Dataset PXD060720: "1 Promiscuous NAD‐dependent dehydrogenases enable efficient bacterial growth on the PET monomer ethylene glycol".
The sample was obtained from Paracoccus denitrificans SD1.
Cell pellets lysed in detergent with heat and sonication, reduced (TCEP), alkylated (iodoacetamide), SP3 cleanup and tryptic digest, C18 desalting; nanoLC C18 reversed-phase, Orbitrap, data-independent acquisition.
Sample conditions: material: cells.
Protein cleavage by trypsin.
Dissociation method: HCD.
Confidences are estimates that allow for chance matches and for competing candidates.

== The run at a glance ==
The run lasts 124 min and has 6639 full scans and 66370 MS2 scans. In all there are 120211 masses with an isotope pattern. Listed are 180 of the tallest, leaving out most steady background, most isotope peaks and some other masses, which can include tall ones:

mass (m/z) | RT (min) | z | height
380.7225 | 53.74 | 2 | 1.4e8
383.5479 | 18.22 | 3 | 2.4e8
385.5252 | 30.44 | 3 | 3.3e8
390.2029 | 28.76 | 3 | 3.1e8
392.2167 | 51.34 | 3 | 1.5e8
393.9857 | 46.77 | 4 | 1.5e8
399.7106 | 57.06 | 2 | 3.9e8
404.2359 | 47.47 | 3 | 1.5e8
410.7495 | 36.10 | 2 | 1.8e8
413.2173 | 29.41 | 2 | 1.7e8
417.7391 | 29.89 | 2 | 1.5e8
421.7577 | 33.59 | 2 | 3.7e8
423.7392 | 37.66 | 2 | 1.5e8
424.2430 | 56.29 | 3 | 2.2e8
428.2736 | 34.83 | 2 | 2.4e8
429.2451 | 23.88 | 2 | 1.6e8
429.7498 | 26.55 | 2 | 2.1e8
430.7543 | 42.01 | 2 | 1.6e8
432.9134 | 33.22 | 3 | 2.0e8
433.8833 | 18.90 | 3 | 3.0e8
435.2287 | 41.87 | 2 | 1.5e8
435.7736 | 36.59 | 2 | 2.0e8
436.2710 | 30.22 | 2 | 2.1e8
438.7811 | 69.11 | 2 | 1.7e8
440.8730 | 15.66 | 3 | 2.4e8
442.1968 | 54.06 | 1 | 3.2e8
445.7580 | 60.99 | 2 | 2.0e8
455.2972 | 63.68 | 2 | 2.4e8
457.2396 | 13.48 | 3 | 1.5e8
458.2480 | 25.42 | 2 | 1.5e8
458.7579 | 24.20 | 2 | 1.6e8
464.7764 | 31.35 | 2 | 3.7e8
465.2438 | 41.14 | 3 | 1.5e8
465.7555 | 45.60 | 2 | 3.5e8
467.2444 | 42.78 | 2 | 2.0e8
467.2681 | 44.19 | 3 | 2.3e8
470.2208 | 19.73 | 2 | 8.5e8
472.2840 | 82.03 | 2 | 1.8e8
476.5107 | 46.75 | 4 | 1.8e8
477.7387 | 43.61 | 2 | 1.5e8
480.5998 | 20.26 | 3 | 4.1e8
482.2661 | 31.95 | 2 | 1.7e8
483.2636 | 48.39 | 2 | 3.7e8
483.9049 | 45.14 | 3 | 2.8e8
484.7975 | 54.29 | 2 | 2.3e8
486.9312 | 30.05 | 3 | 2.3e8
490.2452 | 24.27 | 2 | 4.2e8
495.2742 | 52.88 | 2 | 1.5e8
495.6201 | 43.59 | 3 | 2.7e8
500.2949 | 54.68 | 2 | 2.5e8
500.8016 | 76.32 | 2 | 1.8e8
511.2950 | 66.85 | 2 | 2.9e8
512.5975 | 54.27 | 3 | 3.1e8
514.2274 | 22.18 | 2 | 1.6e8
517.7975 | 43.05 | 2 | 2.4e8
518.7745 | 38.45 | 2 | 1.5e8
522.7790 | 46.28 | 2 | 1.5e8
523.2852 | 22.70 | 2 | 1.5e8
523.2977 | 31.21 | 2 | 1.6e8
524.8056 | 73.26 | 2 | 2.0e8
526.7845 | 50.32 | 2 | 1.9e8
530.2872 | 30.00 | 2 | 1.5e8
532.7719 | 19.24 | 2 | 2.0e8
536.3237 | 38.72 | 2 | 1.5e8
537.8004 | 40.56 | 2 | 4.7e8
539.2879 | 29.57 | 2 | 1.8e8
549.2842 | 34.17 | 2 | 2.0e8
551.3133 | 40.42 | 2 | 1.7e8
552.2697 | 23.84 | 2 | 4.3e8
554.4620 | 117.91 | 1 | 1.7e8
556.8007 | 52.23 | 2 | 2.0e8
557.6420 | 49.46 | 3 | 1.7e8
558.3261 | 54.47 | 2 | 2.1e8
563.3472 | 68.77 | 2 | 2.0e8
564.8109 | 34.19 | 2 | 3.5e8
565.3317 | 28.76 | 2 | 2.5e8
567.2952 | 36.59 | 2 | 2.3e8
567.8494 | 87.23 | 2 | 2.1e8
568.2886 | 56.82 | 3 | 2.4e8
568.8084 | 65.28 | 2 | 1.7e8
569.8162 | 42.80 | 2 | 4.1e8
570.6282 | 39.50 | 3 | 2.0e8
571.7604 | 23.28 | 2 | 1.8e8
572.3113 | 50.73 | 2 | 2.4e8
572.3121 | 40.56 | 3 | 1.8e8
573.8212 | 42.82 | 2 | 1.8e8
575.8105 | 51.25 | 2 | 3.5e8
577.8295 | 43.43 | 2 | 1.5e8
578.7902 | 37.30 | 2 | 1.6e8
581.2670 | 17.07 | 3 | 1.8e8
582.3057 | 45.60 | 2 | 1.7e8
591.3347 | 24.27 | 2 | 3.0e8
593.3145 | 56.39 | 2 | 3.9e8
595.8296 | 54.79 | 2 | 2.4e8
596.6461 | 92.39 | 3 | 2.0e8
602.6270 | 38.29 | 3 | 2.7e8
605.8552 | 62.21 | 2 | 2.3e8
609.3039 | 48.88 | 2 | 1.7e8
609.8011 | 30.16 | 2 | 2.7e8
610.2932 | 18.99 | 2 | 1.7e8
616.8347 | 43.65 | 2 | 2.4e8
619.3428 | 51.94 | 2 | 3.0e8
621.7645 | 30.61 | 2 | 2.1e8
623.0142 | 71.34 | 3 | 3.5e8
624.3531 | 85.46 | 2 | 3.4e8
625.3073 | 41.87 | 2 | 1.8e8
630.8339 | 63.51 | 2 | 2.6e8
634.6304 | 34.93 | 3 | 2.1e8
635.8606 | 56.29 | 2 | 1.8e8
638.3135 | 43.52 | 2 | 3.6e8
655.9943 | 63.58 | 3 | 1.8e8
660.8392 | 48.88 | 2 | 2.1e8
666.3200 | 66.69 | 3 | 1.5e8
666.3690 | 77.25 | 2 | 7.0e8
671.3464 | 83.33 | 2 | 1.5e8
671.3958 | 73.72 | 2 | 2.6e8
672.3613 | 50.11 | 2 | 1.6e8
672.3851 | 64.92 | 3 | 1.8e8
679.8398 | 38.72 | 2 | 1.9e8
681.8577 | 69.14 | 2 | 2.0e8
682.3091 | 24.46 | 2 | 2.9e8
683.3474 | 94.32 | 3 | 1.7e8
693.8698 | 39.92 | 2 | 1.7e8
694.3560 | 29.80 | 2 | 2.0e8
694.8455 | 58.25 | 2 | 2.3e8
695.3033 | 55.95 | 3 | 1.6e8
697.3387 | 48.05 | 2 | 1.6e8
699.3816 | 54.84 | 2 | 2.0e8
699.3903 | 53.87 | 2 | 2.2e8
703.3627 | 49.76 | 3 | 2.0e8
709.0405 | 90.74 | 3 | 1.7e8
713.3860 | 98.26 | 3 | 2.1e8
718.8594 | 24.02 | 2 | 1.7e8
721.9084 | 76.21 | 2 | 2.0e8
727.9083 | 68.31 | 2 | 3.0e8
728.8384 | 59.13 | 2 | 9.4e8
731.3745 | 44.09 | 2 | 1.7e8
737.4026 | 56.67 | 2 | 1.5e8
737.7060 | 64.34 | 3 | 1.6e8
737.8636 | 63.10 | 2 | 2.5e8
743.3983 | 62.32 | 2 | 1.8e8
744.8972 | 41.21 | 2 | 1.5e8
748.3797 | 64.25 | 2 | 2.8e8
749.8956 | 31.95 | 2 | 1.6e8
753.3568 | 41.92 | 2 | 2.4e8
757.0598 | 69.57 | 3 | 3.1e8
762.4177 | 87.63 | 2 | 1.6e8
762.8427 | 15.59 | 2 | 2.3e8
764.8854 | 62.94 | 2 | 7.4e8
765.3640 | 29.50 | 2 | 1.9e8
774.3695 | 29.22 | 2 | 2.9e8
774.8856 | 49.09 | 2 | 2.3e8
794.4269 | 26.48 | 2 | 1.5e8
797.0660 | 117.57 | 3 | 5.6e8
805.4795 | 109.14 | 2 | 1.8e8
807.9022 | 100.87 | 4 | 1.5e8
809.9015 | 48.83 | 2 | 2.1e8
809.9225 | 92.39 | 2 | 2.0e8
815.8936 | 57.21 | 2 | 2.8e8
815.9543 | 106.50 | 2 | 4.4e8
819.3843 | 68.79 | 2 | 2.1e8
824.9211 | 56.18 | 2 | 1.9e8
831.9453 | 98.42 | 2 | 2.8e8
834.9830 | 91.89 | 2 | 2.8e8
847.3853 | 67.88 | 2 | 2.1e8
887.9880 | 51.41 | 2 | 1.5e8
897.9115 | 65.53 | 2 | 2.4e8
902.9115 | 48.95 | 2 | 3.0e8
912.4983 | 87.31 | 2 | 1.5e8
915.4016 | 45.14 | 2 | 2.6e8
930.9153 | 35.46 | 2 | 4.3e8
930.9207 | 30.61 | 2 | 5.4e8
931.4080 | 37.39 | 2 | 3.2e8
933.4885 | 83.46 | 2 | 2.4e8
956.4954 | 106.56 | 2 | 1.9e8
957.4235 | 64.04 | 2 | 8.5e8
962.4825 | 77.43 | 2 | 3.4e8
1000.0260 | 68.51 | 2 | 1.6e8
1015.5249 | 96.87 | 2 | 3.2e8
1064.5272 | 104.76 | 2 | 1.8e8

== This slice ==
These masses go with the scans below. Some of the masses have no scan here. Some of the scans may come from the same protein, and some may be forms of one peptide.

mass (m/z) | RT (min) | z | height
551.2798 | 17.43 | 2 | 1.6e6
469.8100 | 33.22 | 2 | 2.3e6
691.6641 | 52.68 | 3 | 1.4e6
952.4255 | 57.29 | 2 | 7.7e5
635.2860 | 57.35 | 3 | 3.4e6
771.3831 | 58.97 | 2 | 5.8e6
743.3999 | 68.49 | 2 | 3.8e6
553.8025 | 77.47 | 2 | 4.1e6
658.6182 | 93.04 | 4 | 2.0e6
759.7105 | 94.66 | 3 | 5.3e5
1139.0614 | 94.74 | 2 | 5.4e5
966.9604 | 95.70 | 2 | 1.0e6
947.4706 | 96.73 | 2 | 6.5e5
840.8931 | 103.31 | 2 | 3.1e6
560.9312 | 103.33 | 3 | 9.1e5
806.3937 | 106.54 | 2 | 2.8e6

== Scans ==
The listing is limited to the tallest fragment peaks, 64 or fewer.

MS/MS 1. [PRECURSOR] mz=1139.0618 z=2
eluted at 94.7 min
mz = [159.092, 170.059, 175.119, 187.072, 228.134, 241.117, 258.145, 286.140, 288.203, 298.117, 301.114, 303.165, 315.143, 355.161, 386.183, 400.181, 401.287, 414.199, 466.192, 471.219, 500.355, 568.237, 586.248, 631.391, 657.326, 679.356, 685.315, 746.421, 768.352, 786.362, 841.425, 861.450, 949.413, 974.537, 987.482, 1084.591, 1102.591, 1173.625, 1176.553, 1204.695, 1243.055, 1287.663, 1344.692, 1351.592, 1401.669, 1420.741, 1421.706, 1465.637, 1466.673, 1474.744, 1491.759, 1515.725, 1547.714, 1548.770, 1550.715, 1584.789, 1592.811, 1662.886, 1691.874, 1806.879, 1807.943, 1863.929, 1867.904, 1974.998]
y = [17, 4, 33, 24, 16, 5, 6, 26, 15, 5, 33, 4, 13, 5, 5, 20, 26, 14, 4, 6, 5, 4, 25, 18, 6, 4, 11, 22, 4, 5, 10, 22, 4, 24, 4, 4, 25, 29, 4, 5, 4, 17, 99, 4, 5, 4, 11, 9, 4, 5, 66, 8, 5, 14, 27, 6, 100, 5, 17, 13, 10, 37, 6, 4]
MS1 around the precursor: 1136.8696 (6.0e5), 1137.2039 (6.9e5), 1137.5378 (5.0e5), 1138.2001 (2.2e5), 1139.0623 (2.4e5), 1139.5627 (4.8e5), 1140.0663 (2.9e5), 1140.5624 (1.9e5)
Likeliest peptide: DAVQGDVTFGNAQLDDMVLLR
P(correct): 99%
Source protein: Glutamate--tRNA ligase 2 (gltX2, A1B8E0)
Fragment assignments:
175.119: y1
288.203: y2
401.287: y3
500.355: y4
631.391: y5
746.421: y6
861.450: y7
974.537: y8
1102.591: y9
1173.625: y10
1287.663: y11
1344.692: y12
1491.759: y13
1592.811: y14
1691.874: y15
1863.929: y17
187.072: b2
286.140: b3
414.199: b4
471.219: b5
586.248: b6
685.315: b7
786.362: b8
1084.591: y9-18
1474.744: y13-17
987.482: y18-18^2
568.237: b6-18
768.352: b8-18
258.145: a3
228.134: int VQ
301.114: int QGD
400.181: int VQGD

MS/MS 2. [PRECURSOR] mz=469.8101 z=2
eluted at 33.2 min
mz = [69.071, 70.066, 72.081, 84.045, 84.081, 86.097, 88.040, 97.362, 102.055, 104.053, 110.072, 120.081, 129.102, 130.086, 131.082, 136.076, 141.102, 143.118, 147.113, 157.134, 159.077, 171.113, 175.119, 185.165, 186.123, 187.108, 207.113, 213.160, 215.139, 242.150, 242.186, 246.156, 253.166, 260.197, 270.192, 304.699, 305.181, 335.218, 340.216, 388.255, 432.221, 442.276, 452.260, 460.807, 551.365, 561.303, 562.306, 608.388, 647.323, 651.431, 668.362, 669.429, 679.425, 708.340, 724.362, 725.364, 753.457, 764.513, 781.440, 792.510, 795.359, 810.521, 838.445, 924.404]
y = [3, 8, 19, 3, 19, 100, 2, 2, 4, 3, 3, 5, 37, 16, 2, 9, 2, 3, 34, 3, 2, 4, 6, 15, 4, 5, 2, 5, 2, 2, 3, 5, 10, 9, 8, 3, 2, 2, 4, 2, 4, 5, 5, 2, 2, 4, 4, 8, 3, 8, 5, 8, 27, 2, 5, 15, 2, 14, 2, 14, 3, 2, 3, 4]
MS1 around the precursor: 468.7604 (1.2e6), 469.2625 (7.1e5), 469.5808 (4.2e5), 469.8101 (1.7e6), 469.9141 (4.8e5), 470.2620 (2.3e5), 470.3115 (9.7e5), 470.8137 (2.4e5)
Likeliest peptide: LRPALGALK
P(correct): 99%
Source protein: Glutamate--tRNA ligase 2 (gltX2, A1B8E0)
Fragment assignments:
147.113: y1
260.197: y2
388.255: y4
669.429: y7
335.218: y7^2
270.192: b2
551.365: b5
608.388: b6
304.699: b6^2
679.425: b7
340.216: b7^2
792.510: b8
129.102: y1-18
130.086: y1-17
242.186: y2-18
253.166: b2-17
651.431: a7
764.513: a8
460.807: precursor-18^2
143.118: int LG-28
171.113: int LG
242.150: int ALG
70.066: immonium P
84.081: immonium K-17
86.097: immonium L/I

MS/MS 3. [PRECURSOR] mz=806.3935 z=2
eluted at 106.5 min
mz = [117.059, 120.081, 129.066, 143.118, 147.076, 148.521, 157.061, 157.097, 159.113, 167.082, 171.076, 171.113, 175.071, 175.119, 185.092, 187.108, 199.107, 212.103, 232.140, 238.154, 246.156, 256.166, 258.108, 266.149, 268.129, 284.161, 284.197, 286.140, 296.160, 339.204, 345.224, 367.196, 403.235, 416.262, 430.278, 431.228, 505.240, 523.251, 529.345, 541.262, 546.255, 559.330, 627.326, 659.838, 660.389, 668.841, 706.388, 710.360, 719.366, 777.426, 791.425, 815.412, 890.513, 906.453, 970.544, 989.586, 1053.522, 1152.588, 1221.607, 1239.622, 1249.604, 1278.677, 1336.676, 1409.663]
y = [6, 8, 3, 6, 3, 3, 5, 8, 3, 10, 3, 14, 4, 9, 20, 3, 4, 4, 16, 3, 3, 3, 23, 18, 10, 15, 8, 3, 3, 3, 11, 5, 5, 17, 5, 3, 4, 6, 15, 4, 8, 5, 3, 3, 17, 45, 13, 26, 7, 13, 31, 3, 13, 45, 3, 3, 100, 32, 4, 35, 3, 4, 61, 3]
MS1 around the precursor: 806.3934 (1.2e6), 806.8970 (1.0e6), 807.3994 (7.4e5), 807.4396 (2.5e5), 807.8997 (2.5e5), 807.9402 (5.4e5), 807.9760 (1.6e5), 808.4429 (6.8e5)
Likeliest peptide: SSTPSVFDMMLALGR
P(correct): 99%
Source protein: Glutamate--tRNA ligase 2 (gltX2, A1B8E0)
Fragment assignments:
175.119: y1
232.140: y2
345.224: y3
416.262: y4
529.345: y5
660.389: y6
791.425: y7
906.453: y8
1053.522: y9
1152.588: y10
1239.622: y11
1336.676: y12
668.841: y12^2
719.366: y13^2
175.071: b2
1221.607: y11-18
659.838: y12-18^2
710.360: y13-18^2
157.061: b2-18
258.108: b3-18
541.262: b6-18
147.076: a2
157.097: int PS-28
159.113: int SV-28
167.082: int PS-18
185.092: int PS
187.108: int SV
199.107: int TP
266.149: int PSV-18
268.129: int STP-18
284.161: int PSV
286.140: int STP
431.228: int PSVF
546.255: int PSVFD
120.081: immonium F
Likely interfering peptide: VALIDGAFHDVDSSVLAFEIAAR, charge 3, m/z 806.09; its peaks: b2 171.113, y2 246.156, b3 284.197, y4 430.278, y6 706.388, y7 777.426, y8 890.513, y12 1278.677

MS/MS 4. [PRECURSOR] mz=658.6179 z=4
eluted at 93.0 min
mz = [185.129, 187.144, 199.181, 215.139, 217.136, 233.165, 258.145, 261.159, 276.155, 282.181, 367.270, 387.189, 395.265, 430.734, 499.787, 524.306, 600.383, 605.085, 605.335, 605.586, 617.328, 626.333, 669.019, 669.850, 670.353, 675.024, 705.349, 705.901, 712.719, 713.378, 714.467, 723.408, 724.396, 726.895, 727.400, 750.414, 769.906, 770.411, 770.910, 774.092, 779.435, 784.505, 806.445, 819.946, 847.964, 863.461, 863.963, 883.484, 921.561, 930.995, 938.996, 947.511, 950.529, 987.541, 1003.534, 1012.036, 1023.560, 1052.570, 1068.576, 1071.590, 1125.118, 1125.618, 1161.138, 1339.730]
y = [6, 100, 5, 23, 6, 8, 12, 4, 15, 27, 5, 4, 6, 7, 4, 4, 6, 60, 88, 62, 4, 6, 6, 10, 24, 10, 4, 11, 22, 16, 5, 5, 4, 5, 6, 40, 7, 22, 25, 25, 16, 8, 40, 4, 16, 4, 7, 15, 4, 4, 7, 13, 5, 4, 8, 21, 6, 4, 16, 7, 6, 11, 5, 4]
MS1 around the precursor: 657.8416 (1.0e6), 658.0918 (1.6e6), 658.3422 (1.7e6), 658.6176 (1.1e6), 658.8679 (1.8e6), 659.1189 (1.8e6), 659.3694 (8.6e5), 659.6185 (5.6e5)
Likeliest peptide: TLPALLEQAHFALIDRPVQIEEK
P(correct): 99%
Source protein: Glutamate--tRNA ligase 2 (gltX2, A1B8E0)
Fragment assignments:
276.155: y2
499.787: y8^2
705.901: y12^2
779.435: y13^2
847.964: y14^2
883.484: y15^2
947.511: y16^2
1012.036: y17^2
675.024: y17^3
1068.576: y18^2
712.719: y18^3
1125.118: y19^2
750.414: y19^3
774.092: y20^3
806.445: y21^3
605.085: y21^4
215.139: b2
258.145: y2-18
387.189: y3-18
727.400: y6-18
938.996: y16-17^2
187.144: a2
185.129: int AL
282.181: int LPA
395.265: int LPAL
524.306: int PALLE
605.335: y21^4 13C
605.586: y21^4 13C2
1125.618: y19^2 13C

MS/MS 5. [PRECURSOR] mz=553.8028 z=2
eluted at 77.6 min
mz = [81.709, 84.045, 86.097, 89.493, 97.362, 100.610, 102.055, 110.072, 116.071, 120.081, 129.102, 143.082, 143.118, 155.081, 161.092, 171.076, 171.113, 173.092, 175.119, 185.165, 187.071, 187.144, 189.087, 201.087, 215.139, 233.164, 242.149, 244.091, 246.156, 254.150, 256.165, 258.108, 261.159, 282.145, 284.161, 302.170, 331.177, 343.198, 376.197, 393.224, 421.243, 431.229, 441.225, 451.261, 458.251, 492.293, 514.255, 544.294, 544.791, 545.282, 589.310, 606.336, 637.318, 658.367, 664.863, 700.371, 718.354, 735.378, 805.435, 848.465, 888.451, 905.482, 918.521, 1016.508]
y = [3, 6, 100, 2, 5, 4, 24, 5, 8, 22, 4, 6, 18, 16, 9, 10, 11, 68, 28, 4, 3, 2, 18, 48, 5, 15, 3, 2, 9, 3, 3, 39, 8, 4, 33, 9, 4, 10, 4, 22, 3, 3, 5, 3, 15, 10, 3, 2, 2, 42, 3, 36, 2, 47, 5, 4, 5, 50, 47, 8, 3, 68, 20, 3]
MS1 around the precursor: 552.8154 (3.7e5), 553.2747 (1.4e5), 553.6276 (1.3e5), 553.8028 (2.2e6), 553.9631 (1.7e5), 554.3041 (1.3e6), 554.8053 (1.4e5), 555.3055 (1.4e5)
Likeliest peptide: STLFLSPWR
P(correct): 99%
Source protein: Glutamate--tRNA ligase 2 (gltX2, A1B8E0)
Fragment assignments:
175.119: y1
458.251: y3
545.282: y4
658.367: y5
805.435: y6
918.521: y7
189.087: b2
302.170: b3
441.225: y3-17
171.076: b2-18
284.161: b3-18
431.229: b4-18
161.092: a2
187.144: int TL-28
215.139: int TL
233.164: int LF-28
261.159: int LF
86.097: immonium L/I
120.081: immonium F

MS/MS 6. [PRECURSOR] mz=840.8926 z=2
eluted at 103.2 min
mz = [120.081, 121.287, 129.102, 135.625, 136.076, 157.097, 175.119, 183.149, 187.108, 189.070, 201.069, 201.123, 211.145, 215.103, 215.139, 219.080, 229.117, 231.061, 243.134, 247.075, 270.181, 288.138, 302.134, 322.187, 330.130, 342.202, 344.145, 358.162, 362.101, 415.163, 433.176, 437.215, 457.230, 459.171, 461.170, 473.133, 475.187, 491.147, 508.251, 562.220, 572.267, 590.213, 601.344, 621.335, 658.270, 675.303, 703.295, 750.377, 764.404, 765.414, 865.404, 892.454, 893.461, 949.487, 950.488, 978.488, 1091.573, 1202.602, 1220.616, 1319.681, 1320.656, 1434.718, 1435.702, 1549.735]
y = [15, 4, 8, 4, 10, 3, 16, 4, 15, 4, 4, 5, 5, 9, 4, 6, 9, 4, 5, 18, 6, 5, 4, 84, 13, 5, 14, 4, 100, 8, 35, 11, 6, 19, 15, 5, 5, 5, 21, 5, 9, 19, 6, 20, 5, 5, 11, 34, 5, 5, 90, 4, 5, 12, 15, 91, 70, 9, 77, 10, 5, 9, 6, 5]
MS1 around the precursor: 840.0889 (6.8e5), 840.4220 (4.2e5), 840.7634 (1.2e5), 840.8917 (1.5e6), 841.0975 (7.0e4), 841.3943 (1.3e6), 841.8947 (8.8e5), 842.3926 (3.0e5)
Likeliest peptide: MDDVELLDEIADFR
P(correct): 99%
Source protein: Glutamate--tRNA ligase 2 (gltX2, A1B8E0)
Fragment assignments:
175.119: y1
322.187: y2
437.215: y3
508.251: y4
621.335: y5
750.377: y6
865.404: y7
978.488: y8
1091.573: y9
1220.616: y10
1319.681: y11
1434.718: y12
1549.735: y13
247.075: b2
362.101: b3
461.170: b4
590.213: b5
703.295: b6
1202.602: y10-18
219.080: a2
433.176: a4
562.220: a5
675.303: a6
187.108: int DV-28
201.123: int VE-28
215.103: int DV
215.139: int EL-28
229.117: int VE
231.061: int DD
243.134: int EL
330.130: int DDV
342.202: int VEL
344.145: int DVE
358.162: int LDE
457.230: int DVEL
459.171: int DDVE
120.081: immonium F

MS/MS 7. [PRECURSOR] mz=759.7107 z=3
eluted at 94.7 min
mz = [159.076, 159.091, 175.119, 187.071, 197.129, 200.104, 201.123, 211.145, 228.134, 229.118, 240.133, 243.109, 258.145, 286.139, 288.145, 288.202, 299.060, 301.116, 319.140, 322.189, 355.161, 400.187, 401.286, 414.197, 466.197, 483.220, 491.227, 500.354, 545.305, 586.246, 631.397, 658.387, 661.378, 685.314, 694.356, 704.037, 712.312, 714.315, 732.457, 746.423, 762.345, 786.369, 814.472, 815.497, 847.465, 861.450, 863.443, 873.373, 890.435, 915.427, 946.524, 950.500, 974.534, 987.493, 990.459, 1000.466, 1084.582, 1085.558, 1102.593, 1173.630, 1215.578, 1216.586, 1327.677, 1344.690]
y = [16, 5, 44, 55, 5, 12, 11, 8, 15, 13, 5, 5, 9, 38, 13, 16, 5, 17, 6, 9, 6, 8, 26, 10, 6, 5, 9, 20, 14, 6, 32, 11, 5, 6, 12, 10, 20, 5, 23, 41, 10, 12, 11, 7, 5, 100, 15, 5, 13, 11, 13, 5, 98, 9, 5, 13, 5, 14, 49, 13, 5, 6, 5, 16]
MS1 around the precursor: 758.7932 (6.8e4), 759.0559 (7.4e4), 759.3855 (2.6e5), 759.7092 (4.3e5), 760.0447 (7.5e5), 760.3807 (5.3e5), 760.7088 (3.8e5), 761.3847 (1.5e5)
Same neutral mass as scan 1, in a different charge state and at about the same time. The peaks in common include that scan's y4, y5, y6, y7, y8, y9, y10 and y12.
Likeliest peptide: DAVQGDVTFGNAQLDDMVLLR
P(correct): 99%
Source protein: Glutamate--tRNA ligase 2 (gltX2, A1B8E0)
Fragment assignments:
175.119: y1
288.202: y2
401.286: y3
500.354: y4
631.397: y5
746.423: y6
861.450: y7
974.534: y8
1102.593: y9
1173.630: y10
1344.690: y12
187.071: b2
286.139: b3
414.197: b4
586.246: b6
685.314: b7
786.369: b8
990.459: b10
1084.582: y9-18
1085.558: y9-17
1327.677: y12-17
987.493: y18-18^2
915.427: b9-18
159.076: a2
258.145: a3
200.104: int AQ
201.123: int VT
228.134: int VQ
229.118: int LD
243.109: int GNA
301.116: int QGD
319.140: int FGN

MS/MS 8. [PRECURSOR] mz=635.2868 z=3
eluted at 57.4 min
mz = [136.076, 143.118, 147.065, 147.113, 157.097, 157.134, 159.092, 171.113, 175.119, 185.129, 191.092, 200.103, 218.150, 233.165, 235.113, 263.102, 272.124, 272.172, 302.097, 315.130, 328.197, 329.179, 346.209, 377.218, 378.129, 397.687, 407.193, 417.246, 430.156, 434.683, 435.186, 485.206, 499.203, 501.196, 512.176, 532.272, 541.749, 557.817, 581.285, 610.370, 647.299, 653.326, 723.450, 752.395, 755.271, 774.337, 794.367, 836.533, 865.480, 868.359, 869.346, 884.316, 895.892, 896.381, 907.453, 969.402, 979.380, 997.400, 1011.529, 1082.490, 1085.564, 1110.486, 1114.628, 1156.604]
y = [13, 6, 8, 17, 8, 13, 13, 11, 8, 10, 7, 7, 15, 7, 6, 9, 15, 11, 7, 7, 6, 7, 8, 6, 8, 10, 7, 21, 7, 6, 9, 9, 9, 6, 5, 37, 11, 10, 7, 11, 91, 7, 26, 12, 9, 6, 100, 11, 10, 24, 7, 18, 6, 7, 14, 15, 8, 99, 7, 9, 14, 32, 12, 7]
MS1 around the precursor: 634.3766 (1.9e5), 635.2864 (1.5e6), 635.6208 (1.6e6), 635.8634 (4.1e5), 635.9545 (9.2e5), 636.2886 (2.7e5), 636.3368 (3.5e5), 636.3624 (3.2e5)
Likeliest peptide: LGWSHGDDELFDDAQAK
P(correct): 99%
Source protein: Glutamate--tRNA ligase 2 (gltX2, A1B8E0)
Fragment assignments:
147.113: y1
218.150: y2
346.209: y3
417.246: y4
532.272: y5
647.299: y6
794.367: y7
397.687: y7^2
907.453: y8
774.337: y14^2
895.892: y16^2
171.113: b2
581.285: b5
868.359: b8
434.683: b8^2
997.400: b9
499.203: b9^2
1110.486: b10
328.197: y3-18
329.179: y3-17
143.118: a2
969.402: a9
1082.490: a10
200.103: int AQ
263.102: int FD
302.097: int DDA
315.130: int DAQ
378.129: int FDD
430.156: int DDAQ
159.092: immonium W
Likely interfering peptide: GVDYIIHAAALK, charge 2, m/z 635.86; its peaks: b2 157.097, b3 272.124, b4 435.186, y6 610.370, y7 723.450, y8 836.533, b10 1011.529, y10 1114.628

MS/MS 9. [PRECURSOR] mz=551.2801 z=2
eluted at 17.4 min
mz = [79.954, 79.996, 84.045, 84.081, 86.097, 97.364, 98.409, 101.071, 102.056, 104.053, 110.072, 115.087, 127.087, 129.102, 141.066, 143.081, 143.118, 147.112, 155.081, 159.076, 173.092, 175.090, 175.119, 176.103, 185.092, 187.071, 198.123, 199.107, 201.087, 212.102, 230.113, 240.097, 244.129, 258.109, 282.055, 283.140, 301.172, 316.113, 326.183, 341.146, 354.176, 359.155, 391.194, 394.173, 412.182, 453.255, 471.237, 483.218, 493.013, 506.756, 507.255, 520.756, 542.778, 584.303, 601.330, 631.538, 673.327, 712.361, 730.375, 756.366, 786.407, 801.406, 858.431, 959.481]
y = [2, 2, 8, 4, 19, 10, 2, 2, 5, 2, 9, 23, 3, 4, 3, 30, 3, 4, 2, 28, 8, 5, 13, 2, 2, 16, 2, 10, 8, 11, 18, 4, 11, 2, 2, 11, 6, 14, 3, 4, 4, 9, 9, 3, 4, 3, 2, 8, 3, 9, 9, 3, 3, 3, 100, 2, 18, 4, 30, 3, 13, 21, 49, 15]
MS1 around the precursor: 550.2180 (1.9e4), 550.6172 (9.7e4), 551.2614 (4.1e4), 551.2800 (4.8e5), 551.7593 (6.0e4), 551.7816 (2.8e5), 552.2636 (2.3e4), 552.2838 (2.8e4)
Likeliest peptide: AATGAEPLSER
P(correct): 99%
Source protein: Glutamate--tRNA ligase 2 (gltX2, A1B8E0)
Fragment assignments:
175.119: y1
391.194: y3
601.330: y5
301.172: y5^2
730.375: y6
801.406: y7
858.431: y8
959.481: y9
143.081: b2
244.129: b3
584.303: y5-17
712.361: y6-18
471.237: y9-18^2
506.756: y10-18^2
283.140: b4-18
354.176: b5-18
483.218: b6-18
115.087: a2
141.066: int TG-18
155.081: int AT-18
159.076: int TG
173.092: int AT
201.087: int AE
212.102: int ATG-18
230.113: int ATG
240.097: int GAE-18
258.109: int GAE
359.155: int TGAE
84.045: immonium E-18
86.097: immonium L/I
102.056: immonium E
507.255: y10-18^2 13C

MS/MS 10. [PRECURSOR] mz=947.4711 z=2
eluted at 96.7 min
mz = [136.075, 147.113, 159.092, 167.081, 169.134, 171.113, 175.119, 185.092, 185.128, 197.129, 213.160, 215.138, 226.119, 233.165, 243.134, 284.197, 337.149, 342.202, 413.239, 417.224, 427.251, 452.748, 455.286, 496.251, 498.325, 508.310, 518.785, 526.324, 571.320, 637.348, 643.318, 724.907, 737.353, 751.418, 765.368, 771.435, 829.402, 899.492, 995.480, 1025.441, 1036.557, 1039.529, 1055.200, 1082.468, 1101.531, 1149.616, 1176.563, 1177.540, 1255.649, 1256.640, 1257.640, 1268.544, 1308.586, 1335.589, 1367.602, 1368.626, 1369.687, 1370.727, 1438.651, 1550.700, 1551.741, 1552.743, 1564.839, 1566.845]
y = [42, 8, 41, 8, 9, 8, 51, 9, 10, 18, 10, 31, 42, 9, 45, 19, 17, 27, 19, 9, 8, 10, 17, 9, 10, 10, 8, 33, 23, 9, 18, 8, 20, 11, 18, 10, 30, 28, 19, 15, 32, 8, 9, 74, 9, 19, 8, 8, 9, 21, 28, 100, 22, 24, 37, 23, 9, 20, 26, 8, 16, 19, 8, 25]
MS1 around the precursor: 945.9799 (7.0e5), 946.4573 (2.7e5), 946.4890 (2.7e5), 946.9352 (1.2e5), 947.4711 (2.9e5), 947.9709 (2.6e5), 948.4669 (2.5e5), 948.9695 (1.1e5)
Likeliest peptide: not identified
Seems to contain ions of: EIVLAVWGMESNFGANR, charge 2, m/z 946.97; its peaks: y1 175.119, b2 243.134, b3 342.202, b4 455.286, b5 526.324, y7 765.368, y9 1025.441, y10 1082.468, y11 1268.544, y13 1438.651, y14 1551.741

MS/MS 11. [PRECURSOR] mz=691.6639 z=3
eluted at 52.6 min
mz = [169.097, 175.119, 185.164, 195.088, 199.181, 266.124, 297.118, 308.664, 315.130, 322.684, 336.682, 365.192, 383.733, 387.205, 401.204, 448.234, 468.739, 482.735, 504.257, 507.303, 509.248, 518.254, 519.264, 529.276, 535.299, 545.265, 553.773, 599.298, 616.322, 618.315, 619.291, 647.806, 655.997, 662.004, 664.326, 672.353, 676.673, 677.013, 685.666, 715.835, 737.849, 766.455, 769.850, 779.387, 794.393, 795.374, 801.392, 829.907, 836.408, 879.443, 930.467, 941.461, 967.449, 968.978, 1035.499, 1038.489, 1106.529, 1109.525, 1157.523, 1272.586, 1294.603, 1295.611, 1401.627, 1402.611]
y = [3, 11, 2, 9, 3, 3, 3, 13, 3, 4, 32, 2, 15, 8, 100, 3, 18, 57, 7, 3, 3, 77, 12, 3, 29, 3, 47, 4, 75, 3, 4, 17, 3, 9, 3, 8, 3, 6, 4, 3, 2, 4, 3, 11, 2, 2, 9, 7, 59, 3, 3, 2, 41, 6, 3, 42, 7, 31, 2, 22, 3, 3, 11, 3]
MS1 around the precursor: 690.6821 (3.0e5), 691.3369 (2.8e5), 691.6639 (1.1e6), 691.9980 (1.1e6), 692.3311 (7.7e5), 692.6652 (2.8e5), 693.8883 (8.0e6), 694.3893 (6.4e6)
Likeliest peptide: HGAVGLHEYAAMGYPAAAMR
P(correct): 99%
Source protein: Glutamate--tRNA ligase 2 (gltX2, A1B8E0)
Fragment assignments:
175.119: y1
448.234: y4
519.264: y5
616.322: y6
308.664: y6^2
779.387: y7
836.408: y8
967.449: y9
1038.489: y10
1109.525: y11
1272.586: y12
1401.627: y13
769.850: y14^2
195.088: b2
266.124: b3
365.192: b4
535.299: b6
672.353: b7
336.682: b7^2
801.392: b8
401.204: b8^2
482.735: b9^2
1035.499: b10
518.254: b10^2
1106.529: b11
553.773: b11^2
619.291: b12^2
1294.603: b13
647.806: b13^2
599.298: y6-17
509.248: b10-18^2
507.303: a6
685.666: precursor-18^3
169.097: int PA
1295.611: b13 13C

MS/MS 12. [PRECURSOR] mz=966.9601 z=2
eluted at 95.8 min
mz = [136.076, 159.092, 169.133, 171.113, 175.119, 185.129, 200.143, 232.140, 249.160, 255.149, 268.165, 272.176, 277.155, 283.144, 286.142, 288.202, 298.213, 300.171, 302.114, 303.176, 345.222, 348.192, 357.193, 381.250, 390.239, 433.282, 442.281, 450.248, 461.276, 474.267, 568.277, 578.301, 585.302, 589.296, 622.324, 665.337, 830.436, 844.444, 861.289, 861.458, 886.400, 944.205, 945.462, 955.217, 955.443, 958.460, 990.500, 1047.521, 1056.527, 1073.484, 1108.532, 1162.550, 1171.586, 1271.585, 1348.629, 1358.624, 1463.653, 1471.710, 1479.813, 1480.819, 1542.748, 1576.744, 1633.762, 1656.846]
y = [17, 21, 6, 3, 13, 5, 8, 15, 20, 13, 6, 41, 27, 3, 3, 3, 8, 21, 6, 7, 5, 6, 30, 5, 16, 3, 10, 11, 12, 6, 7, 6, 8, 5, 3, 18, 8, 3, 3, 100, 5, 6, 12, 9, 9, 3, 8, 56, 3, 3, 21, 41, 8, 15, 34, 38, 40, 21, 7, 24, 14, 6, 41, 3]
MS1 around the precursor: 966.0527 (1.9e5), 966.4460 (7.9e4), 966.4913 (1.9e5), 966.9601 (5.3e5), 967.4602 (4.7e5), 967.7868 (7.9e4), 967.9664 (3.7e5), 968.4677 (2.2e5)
Likeliest peptide: WLGLDWDGEPVSQFAGR
P(correct): 90%
Source protein: Glutamate--tRNA ligase 2 (gltX2, A1B8E0)
Fragment assignments:
175.119: y1
232.140: y2
303.176: y3
450.248: y4
578.301: y5
665.337: y6
861.458: y8
990.500: y9
1047.521: y10
1162.550: y11
1348.629: y12
1463.653: y13
1576.744: y14
1633.762: y15
300.171: b2
357.193: b3
585.302: b5
272.176: a2
958.460: precursor-17^2
171.113: int LG
286.142: int GLD
302.114: int DW
159.092: immonium W
Likely interfering peptide: YLLALSYYDQIDEIGR, charge 2, m/z 966.49; its peaks: b2 277.155, y3 345.222, b3 390.239, b4 461.276, y4 474.267, y5 589.296, y7 830.436, y8 945.462, y9 1108.532, y10 1271.585, y11 1358.624, y12 1471.710, y13 1542.748

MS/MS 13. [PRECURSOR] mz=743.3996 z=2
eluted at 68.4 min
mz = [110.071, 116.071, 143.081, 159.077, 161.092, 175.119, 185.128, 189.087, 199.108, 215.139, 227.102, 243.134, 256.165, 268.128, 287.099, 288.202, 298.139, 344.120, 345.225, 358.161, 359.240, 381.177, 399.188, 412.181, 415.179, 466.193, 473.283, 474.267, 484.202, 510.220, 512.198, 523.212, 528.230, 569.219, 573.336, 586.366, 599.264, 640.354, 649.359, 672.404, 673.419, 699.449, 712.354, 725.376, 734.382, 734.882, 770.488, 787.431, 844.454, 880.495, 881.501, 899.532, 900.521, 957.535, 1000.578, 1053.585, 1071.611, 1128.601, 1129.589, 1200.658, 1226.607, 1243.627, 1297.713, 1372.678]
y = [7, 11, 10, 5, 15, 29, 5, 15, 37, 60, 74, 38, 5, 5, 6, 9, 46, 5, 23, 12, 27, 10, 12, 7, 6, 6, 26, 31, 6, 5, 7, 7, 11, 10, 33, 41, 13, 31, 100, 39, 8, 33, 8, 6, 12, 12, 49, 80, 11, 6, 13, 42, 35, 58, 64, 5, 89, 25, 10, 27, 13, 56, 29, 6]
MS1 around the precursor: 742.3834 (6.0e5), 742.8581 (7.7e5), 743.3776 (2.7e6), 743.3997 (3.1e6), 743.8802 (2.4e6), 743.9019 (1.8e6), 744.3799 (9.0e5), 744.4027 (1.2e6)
Likeliest peptide: STPEATEAILQGLR
P(correct): 99%
Source protein: Glutamate--tRNA ligase 2 (gltX2, A1B8E0)
Fragment assignments:
175.119: y1
288.202: y2
345.225: y3
473.283: y4
586.366: y5
699.449: y6
770.488: y7
899.532: y8
1000.578: y9
1071.611: y10
1200.658: y11
1297.713: y12
649.359: y12^2
189.087: b2
415.179: b4
640.354: y12-18^2
268.128: b3-18
161.092: a2
734.882: precursor-17^2
185.128: int AI
199.108: int TP
227.102: int PE
298.139: int PEA
399.188: int TPEA
528.230: int PEATE
599.264: int PEATEA
Likely interfering peptide: LEDGNGLDVVDALR, charge 2, m/z 743.38; its peaks: b2 243.134, b3 358.161, y3 359.240, y4 474.267, y5 573.336, y6 672.404, y7 787.431, y8 900.521, y9 957.535, y11 1128.601, y12 1243.627, y13 1372.678

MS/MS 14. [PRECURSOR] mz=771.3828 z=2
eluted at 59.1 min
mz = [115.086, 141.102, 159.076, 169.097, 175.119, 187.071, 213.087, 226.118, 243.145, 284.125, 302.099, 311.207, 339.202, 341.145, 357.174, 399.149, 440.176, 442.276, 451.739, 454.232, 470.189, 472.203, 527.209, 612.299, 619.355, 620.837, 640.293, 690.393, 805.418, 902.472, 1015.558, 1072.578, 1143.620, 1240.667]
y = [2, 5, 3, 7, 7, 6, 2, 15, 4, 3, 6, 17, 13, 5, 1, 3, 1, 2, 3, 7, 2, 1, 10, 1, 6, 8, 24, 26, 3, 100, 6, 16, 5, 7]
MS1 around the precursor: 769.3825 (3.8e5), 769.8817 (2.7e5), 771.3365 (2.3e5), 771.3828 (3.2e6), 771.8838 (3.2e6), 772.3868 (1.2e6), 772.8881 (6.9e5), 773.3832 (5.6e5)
Likeliest peptide: DADPAGLPDAPYAIR
P(correct): 99%
Source protein: Glutamate--tRNA ligase 2 (gltX2, A1B8E0)
Fragment assignments:
175.119: y1
619.355: y5
690.393: y6
805.418: y7
902.472: y8
451.739: y8^2
1015.558: y9
1072.578: y10
1143.620: y11
1240.667: y12
620.837: y12^2
187.071: b2
302.099: b3
399.149: b4
470.189: b5
527.209: b6
640.293: b7
159.076: a2
612.299: a7
141.102: int PA-28
169.097: int PA
213.087: int DP
226.118: int PAG
284.125: int ADP
339.202: int PAGL
341.145: int DPAG

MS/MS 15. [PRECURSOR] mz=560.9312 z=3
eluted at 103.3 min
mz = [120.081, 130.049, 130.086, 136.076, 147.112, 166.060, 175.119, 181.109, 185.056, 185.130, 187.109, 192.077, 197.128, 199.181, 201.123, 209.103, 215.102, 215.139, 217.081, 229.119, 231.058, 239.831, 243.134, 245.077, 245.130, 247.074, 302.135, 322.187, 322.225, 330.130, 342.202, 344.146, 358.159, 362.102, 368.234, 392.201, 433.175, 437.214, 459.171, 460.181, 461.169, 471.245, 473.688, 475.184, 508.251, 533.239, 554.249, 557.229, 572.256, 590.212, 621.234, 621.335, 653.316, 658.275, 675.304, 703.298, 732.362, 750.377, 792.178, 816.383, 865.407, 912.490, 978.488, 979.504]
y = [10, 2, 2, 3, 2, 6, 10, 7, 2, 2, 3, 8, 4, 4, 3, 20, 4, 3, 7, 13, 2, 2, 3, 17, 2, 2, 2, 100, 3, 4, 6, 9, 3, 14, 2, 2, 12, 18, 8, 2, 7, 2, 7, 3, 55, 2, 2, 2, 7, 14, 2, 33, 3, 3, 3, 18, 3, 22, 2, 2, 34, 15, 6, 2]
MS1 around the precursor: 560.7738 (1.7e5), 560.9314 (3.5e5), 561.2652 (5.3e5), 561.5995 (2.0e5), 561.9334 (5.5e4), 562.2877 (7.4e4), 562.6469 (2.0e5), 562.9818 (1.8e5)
The same neutral mass as scan 6, in a different charge state and at about the same time. Shared peaks include that scan's y1, y2, y3, y4, y5, y6, y7 and y8.
Likeliest peptide: MDDVELLDEIADFR
P(correct): 99%
Source protein: Glutamate--tRNA ligase 2 (gltX2, A1B8E0)
Fragment assignments:
175.119: y1
322.187: y2
437.214: y3
508.251: y4
621.335: y5
750.377: y6
865.407: y7
978.488: y8
247.074: b2
362.102: b3
461.169: b4
590.212: b5
703.298: b6
816.383: b7
732.362: y6-18
433.175: a4
675.304: a6
185.130: int IA
187.109: int DV-28
201.123: int VE-28
215.102: int DV
215.139: int EL-28
217.081: int DE-28
229.119: int VE
243.134: int EL
245.077: int DE
330.130: int DDV
342.202: int VEL
344.146: int DVE
358.159: int LDE
459.171: int DDVE
471.245: int ELLD
120.081: immonium F

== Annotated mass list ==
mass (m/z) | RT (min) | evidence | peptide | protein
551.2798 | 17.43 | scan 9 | AATGAEPLSER | gltX2
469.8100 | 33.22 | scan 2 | LRPALGALK | gltX2
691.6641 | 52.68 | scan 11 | HGAVGLHEYAAMGYPAAAMR | gltX2
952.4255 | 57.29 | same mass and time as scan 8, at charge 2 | LGWSHGDDELFDDAQAK | gltX2
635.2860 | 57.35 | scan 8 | LGWSHGDDELFDDAQAK | gltX2
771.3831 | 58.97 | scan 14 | DADPAGLPDAPYAIR | gltX2
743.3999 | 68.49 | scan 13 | STPEATEAILQGLR | gltX2
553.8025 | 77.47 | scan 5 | STLFLSPWR | gltX2
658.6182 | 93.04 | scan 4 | TLPALLEQAHFALIDRPVQIEEK | gltX2
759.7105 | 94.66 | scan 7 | DAVQGDVTFGNAQLDDMVLLR | gltX2
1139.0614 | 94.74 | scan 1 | DAVQGDVTFGNAQLDDMVLLR | gltX2
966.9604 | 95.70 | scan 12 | WLGLDWDGEPVSQFAGR | gltX2
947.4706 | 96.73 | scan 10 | no label | -
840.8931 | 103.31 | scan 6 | MDDVELLDEIADFR | gltX2
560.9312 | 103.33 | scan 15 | MDDVELLDEIADFR | gltX2
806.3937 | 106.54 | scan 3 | SSTPSVFDMMLALGR | gltX2

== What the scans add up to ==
- Scans 1, 2, 3, 4, 5, 6, 7, 8, 9, 11, 12, 13, 14 and 15: 12 peptides of Glutamate--tRNA ligase 2 (gltX2, A1B8E0). These scans cover residues 53-83, 122-145, 158-178, 246-265, 271-287, 318-342, 347-355, 360-382 and 442-456 of its 468 residues.